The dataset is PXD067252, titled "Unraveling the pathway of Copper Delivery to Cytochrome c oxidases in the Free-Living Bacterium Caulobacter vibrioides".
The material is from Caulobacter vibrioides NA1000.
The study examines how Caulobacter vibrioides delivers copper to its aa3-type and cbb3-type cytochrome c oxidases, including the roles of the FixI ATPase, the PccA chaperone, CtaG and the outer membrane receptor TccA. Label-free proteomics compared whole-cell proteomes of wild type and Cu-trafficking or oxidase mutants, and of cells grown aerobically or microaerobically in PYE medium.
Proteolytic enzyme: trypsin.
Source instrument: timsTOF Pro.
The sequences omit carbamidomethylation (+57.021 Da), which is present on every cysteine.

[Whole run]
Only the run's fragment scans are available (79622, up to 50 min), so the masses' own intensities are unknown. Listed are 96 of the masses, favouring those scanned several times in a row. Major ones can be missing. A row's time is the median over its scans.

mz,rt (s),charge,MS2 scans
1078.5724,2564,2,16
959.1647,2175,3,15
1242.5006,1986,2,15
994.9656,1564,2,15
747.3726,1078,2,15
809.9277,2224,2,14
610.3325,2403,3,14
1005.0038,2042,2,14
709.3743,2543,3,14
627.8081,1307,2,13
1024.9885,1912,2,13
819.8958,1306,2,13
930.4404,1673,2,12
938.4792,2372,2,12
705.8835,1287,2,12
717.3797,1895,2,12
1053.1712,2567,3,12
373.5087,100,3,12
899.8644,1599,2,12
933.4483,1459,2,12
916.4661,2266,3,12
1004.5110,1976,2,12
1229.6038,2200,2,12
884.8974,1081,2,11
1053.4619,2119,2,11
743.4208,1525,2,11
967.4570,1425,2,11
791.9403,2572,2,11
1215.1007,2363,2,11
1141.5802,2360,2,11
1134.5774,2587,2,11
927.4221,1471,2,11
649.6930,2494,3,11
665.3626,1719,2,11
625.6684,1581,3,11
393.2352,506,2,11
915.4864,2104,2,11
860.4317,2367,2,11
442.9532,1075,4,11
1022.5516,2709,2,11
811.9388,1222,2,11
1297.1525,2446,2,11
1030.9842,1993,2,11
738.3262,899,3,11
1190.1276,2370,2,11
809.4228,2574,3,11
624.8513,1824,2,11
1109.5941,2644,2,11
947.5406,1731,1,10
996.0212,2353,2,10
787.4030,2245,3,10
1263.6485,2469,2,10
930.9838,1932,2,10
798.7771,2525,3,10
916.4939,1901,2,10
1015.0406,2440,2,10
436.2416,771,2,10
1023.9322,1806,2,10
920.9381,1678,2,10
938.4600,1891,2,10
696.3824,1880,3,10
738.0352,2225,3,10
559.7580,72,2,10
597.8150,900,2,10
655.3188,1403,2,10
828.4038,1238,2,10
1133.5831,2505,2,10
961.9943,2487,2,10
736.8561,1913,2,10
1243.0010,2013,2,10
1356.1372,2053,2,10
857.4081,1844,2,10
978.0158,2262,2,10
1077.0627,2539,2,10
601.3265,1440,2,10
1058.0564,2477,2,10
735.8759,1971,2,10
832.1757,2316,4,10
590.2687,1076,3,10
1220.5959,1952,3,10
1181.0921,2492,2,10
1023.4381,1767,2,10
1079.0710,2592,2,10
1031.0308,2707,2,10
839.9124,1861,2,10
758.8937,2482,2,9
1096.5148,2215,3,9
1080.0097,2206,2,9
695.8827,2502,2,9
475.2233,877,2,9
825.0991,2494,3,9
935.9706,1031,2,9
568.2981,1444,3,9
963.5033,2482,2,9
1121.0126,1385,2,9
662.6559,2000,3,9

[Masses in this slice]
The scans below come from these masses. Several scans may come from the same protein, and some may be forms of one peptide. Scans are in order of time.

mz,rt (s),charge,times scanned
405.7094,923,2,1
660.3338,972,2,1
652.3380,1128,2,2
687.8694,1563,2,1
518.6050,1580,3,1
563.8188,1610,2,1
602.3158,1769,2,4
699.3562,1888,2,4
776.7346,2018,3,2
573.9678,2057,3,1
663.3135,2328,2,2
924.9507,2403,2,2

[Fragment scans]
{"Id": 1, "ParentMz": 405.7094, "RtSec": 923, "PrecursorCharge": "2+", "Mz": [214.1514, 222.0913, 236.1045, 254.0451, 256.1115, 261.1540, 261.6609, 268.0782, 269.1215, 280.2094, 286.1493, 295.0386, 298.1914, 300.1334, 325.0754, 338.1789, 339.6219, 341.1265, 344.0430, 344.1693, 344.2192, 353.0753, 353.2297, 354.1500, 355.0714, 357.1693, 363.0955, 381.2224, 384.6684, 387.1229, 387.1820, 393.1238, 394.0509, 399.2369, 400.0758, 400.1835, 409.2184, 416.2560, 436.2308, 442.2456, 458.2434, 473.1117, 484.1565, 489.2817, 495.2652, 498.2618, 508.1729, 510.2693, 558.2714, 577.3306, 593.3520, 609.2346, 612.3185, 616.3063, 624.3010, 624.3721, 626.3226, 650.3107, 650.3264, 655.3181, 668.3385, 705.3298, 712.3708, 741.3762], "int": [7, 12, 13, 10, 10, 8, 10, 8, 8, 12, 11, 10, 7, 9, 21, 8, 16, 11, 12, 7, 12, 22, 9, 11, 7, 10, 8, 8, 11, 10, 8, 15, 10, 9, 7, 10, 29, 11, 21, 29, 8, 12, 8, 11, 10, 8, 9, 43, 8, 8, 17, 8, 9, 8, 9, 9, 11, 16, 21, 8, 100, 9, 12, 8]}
Best match: AAGTTSFR, 60% or anything else, 40%
Protein: Polyprenyl-phosphate beta-D-glucosyltransferase (CCNA_02983, A0A0H3CC09), if the peptide is right
Annotation: 409.2184 is y3 | 510.2693 is y4 | 668.3385 is y6 | 650.3264 is y6-H2O

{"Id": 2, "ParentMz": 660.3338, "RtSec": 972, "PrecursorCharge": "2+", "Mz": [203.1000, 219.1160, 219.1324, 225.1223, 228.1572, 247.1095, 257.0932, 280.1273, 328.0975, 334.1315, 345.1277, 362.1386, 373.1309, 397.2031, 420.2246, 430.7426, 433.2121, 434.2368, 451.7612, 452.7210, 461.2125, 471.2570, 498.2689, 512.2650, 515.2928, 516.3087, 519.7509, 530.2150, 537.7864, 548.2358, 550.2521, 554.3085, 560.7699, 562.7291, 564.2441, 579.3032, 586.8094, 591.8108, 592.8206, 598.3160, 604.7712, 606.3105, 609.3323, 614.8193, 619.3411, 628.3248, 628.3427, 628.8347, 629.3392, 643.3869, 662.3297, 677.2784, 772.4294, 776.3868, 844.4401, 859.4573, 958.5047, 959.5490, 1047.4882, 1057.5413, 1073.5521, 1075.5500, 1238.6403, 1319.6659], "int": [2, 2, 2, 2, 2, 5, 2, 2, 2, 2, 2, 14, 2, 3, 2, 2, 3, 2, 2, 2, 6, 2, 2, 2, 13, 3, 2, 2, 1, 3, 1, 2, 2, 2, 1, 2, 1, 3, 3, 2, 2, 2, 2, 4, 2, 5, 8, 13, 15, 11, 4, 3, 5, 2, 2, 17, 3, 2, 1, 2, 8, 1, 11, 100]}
Best match: M[Oxidation]VDVSEKPATAR, 99%
Protein: Cyclic pyranopterin monophosphate synthase (moaC, B8GWX1)
Annotation: 515.2928 is y5 | 643.3869 is y6 | 772.4294 is y7 | 859.4573 is y8 | 1073.5521 is y10 | 586.8094 is y11++ | 247.1095 is b2 | 362.1386 is b3 | 548.2358 is b5 | 677.2784 is b6 | 498.2689 is y5-NH3 | 471.2570 is y9-NH3++ | 219.1160 is a2 | 1319.6659 is precursor

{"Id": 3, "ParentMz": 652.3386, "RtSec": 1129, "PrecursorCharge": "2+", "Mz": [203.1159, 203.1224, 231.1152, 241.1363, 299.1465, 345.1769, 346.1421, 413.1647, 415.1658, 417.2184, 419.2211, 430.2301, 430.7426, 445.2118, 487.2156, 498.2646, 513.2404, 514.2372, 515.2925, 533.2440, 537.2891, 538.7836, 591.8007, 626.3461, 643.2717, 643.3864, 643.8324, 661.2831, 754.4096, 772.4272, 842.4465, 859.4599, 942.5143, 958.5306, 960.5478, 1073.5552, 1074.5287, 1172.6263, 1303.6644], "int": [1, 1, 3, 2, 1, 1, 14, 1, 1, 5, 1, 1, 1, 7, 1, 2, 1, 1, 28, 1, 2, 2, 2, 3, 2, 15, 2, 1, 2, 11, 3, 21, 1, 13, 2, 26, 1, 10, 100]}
Relative to scan 2, the neutral mass is about 15.99 Da lighter. Recurring here: that scan's y5, y6, y7, y8 and y10. Moved by the same mass: scan 2's b2 to 231.1152, b3 to 346.1421, b6 to 661.2831.
Best match: MVDVSEKPATAR, 99%
Protein: Cyclic pyranopterin monophosphate synthase (moaC, B8GWX1)
Annotation: 515.2925 is y5 | 643.3864 is y6 | 772.4272 is y7 | 859.4599 is y8 | 430.2301 is y8++ | 958.5306 is y9 | 1073.5552 is y10 | 1172.6263 is y11 | 231.1152 is b2 | 346.1421 is b3 | 445.2118 is b4 | 661.2831 is b6 | 498.2646 is y5-NH3 | 514.2372 is b5-H2O | 643.2717 is b6-H2O | 203.1224 is a2 | 417.2184 is a4 | 1303.6644 is precursor | 345.1769 is internal-SEK

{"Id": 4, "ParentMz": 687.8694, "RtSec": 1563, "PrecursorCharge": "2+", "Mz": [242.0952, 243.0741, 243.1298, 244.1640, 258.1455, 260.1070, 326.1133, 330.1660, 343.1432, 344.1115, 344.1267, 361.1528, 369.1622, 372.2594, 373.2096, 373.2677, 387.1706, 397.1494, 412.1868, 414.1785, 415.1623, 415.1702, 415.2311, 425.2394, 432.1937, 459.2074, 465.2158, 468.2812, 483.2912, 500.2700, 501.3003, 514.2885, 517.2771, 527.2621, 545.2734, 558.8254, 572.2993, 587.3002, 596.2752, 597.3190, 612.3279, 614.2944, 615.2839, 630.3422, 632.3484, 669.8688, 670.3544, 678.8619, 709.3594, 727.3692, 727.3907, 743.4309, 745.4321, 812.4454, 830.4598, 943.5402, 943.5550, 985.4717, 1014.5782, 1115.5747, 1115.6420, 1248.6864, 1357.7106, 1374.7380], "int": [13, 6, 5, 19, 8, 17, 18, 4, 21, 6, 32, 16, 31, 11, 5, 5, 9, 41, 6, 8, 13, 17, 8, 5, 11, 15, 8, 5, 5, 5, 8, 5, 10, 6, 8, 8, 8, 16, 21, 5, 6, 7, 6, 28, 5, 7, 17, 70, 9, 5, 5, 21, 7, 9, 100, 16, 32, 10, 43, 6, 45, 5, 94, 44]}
Best match: QMTALSIEEKPK, 99%
Protein: Glucose-1-phosphate thymidylyltransferase (CCNA_01199, A0A0H3C7C7)
Annotation: 244.1640 is y2 | 372.2594 is y3 | 501.3003 is y4 | 630.3422 is y5 | 743.4309 is y6 | 830.4598 is y7 | 943.5402 is y8 | 1014.5782 is y9 | 1115.6420 is y10 | 260.1070 is b2 | 361.1528 is b3 | 432.1937 is b4 | 545.2734 is b5 | 483.2912 is y4-H2O | 612.3279 is y5-H2O | 812.4454 is y7-H2O | 242.0952 is b2-H2O | 343.1432 is b3-H2O | 344.1267 is b3-NH3 | 414.1785 is b4-H2O | 415.1623 is b4-NH3 | 527.2621 is b5-H2O | 614.2944 is b6-H2O | 615.2839 is b6-NH3 | 985.4717 is b9-H2O | 517.2771 is a5 | 678.8619 is precursor-H2O++ | 258.1455 is internal-EK | 330.1660 is internal-SIE | 373.2096 is internal-TALS | 459.2074 is internal-SIEE | 500.2700 is internal-IEEK

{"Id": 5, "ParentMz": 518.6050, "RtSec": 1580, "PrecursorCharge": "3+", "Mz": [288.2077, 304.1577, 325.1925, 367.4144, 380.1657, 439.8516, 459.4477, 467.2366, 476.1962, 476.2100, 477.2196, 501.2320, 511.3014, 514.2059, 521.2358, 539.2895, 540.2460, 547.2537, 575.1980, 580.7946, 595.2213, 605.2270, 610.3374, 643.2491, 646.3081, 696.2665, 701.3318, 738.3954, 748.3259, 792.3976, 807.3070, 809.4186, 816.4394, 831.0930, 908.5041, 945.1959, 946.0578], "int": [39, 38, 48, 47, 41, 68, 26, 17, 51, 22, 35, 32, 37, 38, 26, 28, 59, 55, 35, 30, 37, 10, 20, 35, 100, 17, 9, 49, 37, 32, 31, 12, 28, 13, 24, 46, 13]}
Best match: RDGPLAQAVVAGDER, 99%
Protein: Phosphate-specific transport system accessory protein PhoU homolog (phoU, B8GYG5)
Annotation: 304.1577 is y2 | 476.2100 is y4 | 547.2537 is y5 | 646.3081 is y6 | 539.2895 is b5 | 610.3374 is b6 | 738.3954 is b7 | 809.4186 is b8 | 908.5041 is b9 | 792.3976 is b8-NH3 | 511.3014 is a5

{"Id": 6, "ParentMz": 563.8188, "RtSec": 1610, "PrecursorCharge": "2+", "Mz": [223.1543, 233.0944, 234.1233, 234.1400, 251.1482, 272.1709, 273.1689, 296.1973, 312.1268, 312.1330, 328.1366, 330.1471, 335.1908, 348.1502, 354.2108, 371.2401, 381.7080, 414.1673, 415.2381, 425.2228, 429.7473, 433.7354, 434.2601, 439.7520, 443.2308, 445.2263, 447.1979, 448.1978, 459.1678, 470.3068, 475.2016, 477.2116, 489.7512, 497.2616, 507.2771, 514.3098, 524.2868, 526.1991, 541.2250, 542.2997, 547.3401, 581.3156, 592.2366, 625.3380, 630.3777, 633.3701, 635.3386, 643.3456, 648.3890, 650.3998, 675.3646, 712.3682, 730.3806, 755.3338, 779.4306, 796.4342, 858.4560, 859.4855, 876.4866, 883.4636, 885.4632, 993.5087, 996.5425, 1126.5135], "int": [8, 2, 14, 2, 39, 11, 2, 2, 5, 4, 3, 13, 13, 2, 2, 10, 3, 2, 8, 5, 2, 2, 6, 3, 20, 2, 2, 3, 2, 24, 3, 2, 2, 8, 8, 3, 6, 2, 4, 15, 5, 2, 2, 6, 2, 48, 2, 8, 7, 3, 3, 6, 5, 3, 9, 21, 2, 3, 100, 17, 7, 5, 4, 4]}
Best match: LHPMTLVTSK, 99%
Protein: Glucose-1-phosphate thymidylyltransferase (CCNA_01199, A0A0H3C7C7)
Annotation: 335.1908 is y3 | 434.2601 is y4 | 547.3401 is y5 | 648.3890 is y6 | 779.4306 is y7 | 876.4866 is y8 | 507.2771 is y9++ | 251.1482 is b2 | 630.3777 is y6-H2O | 381.7080 is y7-NH3++ | 429.7473 is y8-H2O++ | 675.3646 is b6-H2O | 223.1543 is a2 | 330.1471 is internal-PMT | 443.2308 is internal-PMTL | 542.2997 is internal-PMTLV | 643.3456 is internal-PMTLVT

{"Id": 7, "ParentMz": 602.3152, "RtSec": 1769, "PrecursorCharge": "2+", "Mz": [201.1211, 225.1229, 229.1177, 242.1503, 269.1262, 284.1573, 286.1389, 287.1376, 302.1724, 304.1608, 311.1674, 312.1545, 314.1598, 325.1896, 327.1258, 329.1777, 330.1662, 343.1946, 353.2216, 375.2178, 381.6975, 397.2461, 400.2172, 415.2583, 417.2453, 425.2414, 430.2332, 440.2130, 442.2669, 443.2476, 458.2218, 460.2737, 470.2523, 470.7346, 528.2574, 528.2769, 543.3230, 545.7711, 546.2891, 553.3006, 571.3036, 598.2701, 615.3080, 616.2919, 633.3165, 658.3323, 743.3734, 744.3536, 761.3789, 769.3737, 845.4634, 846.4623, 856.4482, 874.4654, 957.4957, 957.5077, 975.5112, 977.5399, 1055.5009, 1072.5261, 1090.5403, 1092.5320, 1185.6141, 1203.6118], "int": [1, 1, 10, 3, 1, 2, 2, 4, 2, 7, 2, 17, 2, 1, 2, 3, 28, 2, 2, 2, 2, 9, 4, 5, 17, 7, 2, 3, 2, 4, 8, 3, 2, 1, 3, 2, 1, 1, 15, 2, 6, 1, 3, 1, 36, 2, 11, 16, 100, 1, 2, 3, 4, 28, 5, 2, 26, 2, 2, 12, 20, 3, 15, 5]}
Best match: LDTLQSEIER, 99%
Protein: Phosphate-specific transport system accessory protein PhoU homolog (phoU, B8GYG5)
Annotation: 304.1608 is y2 | 417.2453 is y3 | 546.2891 is y4 | 633.3165 is y5 | 761.3789 is y6 | 874.4654 is y7 | 975.5112 is y8 | 1090.5403 is y9 | 545.7711 is y9++ | 229.1177 is b2 | 330.1662 is b3 | 443.2476 is b4 | 571.3036 is b5 | 658.3323 is b6 | 287.1376 is y2-NH3 | 400.2172 is y3-NH3 | 528.2769 is y4-H2O | 615.3080 is y5-H2O | 616.2919 is y5-NH3 | 743.3734 is y6-H2O | 744.3536 is y6-NH3 | 856.4482 is y7-H2O | 957.4957 is y8-H2O | 1072.5261 is y9-H2O | 312.1545 is b3-H2O | 425.2414 is b4-H2O | 553.3006 is b5-H2O | 769.3737 is b7-H2O | 201.1211 is a2 | 302.1724 is a3 | 1203.6118 is precursor | 242.1503 is internal-LQ | 343.1946 is internal-TLQ | 458.2218 is internal-DTLQ

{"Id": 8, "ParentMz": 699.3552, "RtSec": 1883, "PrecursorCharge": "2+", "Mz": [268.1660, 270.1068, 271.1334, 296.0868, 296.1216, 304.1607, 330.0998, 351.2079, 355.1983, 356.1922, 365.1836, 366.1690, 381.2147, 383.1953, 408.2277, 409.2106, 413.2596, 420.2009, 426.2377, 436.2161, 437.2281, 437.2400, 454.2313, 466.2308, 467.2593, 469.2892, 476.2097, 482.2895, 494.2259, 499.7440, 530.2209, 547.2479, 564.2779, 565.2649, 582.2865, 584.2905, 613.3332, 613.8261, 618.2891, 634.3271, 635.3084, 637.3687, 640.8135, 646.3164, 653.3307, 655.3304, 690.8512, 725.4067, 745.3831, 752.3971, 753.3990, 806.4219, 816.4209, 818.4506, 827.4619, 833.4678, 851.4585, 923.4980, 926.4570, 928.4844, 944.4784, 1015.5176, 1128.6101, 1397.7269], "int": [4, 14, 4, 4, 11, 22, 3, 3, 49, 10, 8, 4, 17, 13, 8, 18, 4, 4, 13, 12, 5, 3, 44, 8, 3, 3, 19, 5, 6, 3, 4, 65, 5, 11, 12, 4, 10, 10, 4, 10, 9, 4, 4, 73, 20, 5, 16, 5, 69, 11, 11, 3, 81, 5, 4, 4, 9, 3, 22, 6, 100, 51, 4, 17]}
Relative to scan 5, the neutral mass is about 156.10 Da lighter. Recurring here: that scan's y2, y4, y5 and y6. Shifted by that mass: that scan's b5 to 383.1953 (b4 here), b6 to 454.2313 (b5 here), b7 to 582.2865 (b6 here), b8 to 653.3307 (b7 here), b9 to 752.3971 (b8 here).
Best match: DGPLAQAVVAGDER, 99%
Protein: Phosphate-specific transport system accessory protein PhoU homolog (phoU, B8GYG5)
Annotation: 304.1607 is y2 | 476.2097 is y4 | 547.2479 is y5 | 646.3164 is y6 | 745.3831 is y7 | 816.4209 is y8 | 944.4784 is y9 | 1015.5176 is y10 | 1128.6101 is y11 | 613.3332 is y12++ | 270.1068 is b3 | 383.1953 is b4 | 454.2313 is b5 | 582.2865 is b6 | 653.3307 is b7 | 752.3971 is b8 | 851.4585 is b9 | 530.2209 is y5-NH3 | 926.4570 is y9-H2O | 499.7440 is y10-NH3++ | 365.1836 is b4-H2O | 436.2161 is b5-H2O | 564.2779 is b6-H2O | 565.2649 is b6-NH3 | 635.3084 is b7-H2O | 833.4678 is b9-H2O | 355.1983 is a4 | 426.2377 is a5 | 690.8512 is precursor-NH3++ | 268.1660 is internal-GPL

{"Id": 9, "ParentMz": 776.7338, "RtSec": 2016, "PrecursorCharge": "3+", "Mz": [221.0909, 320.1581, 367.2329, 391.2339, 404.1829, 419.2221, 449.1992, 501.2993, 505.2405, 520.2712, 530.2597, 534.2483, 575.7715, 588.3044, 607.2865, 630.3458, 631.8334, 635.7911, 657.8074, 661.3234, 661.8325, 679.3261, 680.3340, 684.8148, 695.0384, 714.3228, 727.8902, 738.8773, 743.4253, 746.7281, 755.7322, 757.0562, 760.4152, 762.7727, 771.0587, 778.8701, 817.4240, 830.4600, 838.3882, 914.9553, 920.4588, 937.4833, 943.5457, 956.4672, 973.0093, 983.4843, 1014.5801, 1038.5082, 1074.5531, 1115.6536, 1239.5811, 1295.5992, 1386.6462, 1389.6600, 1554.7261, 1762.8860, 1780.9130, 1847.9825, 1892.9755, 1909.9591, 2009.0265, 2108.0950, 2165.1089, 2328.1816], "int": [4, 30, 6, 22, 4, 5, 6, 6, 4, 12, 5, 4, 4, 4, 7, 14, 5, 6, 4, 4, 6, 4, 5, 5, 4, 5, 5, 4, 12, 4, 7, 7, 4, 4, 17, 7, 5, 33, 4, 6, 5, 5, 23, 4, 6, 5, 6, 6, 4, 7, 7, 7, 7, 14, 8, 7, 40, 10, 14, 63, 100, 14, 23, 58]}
Against scan 4, the neutral mass is about 953.46 Da heavier. Recurring here: that scan's y4, y5, y6, y7, y8 and y9.
Best match: YGVVEFDKQM[Oxidation]TALSIEEKPK, 99%
Protein: Glucose-1-phosphate thymidylyltransferase (CCNA_01199, A0A0H3C7C7)
Annotation: 501.2993 is y4 | 630.3458 is y5 | 743.4253 is y6 | 830.4600 is y7 | 943.5457 is y8 | 1014.5801 is y9 | 631.8334 is y11++ | 817.4240 is y14++ | 1780.9130 is y15 | 1909.9591 is y16 | 2009.0265 is y17 | 2108.0950 is y18 | 2165.1089 is y19 | 221.0909 is b2 | 320.1581 is b3 | 419.2221 is b4 | 607.2865 is b10++ | 657.8074 is b11++ | 1762.8860 is y15-H2O | 1074.5531 is y19-NH3++ | 530.2597 is b5-H2O | 920.4588 is b8-H2O | 684.8148 is b12-NH3++ | 391.2339 is a4 | 771.0587 is precursor-NH3+++ | 2328.1816 is precursor | 505.2405 is internal-KQM[Oxidation]T

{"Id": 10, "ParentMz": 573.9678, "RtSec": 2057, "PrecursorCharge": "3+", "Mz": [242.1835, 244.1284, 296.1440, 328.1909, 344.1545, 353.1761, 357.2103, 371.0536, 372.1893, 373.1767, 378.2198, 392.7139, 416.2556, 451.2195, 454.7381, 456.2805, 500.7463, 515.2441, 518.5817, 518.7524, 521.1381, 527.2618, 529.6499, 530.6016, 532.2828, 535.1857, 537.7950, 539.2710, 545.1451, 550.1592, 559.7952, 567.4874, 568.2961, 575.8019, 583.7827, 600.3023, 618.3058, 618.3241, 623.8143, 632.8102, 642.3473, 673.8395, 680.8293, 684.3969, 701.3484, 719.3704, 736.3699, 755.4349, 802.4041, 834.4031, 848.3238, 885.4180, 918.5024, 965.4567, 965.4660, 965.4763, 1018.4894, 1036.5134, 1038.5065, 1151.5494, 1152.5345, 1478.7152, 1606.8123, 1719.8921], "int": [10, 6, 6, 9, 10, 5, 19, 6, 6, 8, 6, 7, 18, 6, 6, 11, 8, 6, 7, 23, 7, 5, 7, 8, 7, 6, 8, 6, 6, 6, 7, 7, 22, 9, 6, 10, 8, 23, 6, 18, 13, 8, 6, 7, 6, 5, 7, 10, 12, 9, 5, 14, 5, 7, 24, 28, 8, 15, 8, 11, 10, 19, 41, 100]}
Best match: LKDVLDAYT[Dehydrated]TSDLQR, 80% or LKDVLDAYTT[Dehydrated]SDLQR, 10%
Protein: Phosphate-specific transport system accessory protein PhoU homolog (phoU, B8GYG5)
Annotation for the first candidate: 416.2556 is y3 | 618.3241 is y5 | 719.3704 is y6 | 802.4041 is y7 | 965.4660 is y8 | 1036.5134 is y9 | 518.7524 is y9++ | 1151.5494 is y10 | 632.8102 is y11++ | 1478.7152 is y13 | 1606.8123 is y14 | 242.1835 is b2 | 357.2103 is b3 | 456.2805 is b4 | 684.3969 is b6 | 755.4349 is b7 | 378.2198 is b7++ | 918.5024 is b8 | 600.3023 is y5-H2O | 701.3484 is y6-H2O | 1018.4894 is y9-H2O | 623.8143 is y11-H2O++ | 673.8395 is y12-NH3++ | 568.2961 is precursor-NH3+++ | 1719.8921 is precursor | 244.1284 is internal-KD

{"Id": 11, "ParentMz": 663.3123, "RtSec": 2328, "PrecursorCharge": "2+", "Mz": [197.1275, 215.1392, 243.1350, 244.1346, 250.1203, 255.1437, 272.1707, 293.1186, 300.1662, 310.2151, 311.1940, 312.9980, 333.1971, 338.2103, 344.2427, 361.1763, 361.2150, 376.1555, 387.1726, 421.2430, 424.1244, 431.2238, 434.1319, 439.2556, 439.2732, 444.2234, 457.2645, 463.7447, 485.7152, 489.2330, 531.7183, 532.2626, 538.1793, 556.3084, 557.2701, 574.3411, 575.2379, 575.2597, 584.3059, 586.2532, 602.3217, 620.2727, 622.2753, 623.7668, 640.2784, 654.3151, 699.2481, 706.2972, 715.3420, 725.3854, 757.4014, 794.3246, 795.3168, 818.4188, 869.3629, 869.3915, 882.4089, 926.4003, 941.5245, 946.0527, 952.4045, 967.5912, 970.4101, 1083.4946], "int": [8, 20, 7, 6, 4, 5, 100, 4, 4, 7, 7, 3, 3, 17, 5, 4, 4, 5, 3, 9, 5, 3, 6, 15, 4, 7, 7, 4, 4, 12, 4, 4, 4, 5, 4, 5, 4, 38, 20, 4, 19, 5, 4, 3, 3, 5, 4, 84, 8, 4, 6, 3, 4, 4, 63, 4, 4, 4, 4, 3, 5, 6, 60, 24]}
Best match: ELLTYMMGDPR, 99%
Protein: Phosphate-specific transport system accessory protein PhoU homolog (phoU, B8GYG5)
Annotation: 272.1707 is y2 | 444.2234 is y4 | 575.2597 is y5 | 706.2972 is y6 | 869.3629 is y7 | 970.4101 is y8 | 1083.4946 is y9 | 243.1350 is b2 | 457.2645 is b4 | 882.4089 is b7 | 255.1437 is y2-NH3 | 952.4045 is y8-H2O | 338.2103 is b3-H2O | 439.2556 is b4-H2O | 602.3217 is b5-H2O | 215.1392 is a2 | 654.3151 is precursor-H2O++

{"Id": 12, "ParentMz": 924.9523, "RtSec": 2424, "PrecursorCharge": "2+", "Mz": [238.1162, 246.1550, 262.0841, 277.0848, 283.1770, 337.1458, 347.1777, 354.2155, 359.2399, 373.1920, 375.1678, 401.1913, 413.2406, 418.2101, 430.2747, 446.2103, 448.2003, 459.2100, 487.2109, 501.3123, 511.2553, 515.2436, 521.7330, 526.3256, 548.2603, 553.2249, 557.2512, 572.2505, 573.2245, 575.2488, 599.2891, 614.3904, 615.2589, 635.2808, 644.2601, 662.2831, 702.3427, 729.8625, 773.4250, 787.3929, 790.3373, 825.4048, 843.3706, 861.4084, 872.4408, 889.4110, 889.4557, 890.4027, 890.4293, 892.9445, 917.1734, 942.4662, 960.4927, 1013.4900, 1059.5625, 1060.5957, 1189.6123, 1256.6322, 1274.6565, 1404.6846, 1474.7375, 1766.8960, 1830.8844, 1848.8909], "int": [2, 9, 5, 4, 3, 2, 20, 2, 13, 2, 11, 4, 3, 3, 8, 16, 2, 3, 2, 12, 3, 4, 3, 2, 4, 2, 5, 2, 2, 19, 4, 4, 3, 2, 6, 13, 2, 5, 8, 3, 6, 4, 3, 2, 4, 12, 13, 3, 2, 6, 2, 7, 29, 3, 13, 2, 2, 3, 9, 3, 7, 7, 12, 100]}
Best match: M[Oxidation]GGIAESQVADCIAAIAR, 99%
Protein: Phosphate-specific transport system accessory protein PhoU homolog (phoU, B8GYG5)
Annotation: 246.1550 is y2 | 359.2399 is y3 | 430.2747 is y4 | 501.3123 is y5 | 614.3904 is y6 | 889.4557 is y8 | 960.4927 is y9 | 1059.5625 is y10 | 1274.6565 is y12 | 702.3427 is y13++ | 1474.7375 is y14 | 262.0841 is b3 | 375.1678 is b4 | 446.2103 is b5 | 575.2488 is b6 | 662.2831 is b7 | 790.3373 is b8 | 889.4110 is b9 | 872.4408 is y8-NH3 | 942.4662 is y9-H2O | 1256.6322 is y12-H2O | 644.2601 is b7-H2O | 825.4048 is b9-CH4SO | 418.2101 is a5 | 861.4084 is a9 | 1848.8909 is precursor

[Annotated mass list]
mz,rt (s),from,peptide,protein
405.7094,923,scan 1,AAGTTSFR (uncertain),"Polyprenyl-phosphate beta-D-glucosyltransferase (A0A0H3CC09), if the peptide is right"
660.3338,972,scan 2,M[Oxidation]VDVSEKPATAR,moaC
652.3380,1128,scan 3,MVDVSEKPATAR,moaC
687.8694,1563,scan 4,QMTALSIEEKPK,Glucose-1-phosphate thymidylyltransferase (A0A0H3C7C7)
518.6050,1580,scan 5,RDGPLAQAVVAGDER,phoU
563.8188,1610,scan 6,LHPMTLVTSK,Glucose-1-phosphate thymidylyltransferase (A0A0H3C7C7)
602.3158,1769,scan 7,LDTLQSEIER,phoU
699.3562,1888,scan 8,DGPLAQAVVAGDER,phoU
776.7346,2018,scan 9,YGVVEFDKQM[Oxidation]TALSIEEKPK,Glucose-1-phosphate thymidylyltransferase (A0A0H3C7C7)
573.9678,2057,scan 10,LKDVLDAYT[Dehydrated]TSDLQR (site uncertain),phoU
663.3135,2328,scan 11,ELLTYMMGDPR,phoU
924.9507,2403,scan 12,M[Oxidation]GGIAESQVADCIAAIAR,phoU

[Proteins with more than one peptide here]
- Scans 4, 6 and 9: 3 peptides of Glucose-1-phosphate thymidylyltransferase (CCNA_01199, A0A0H3C7C7). These scans cover residues 14-23 and 143-162 of its 289 residues.
- Scans 5, 7, 8, 10, 11 and 12: 6 peptides of Phosphate-specific transport system accessory protein PhoU homolog (phoU, B8GYG5). These scans cover residues 23-65, 135-149 and 170-180 of its 230 residues.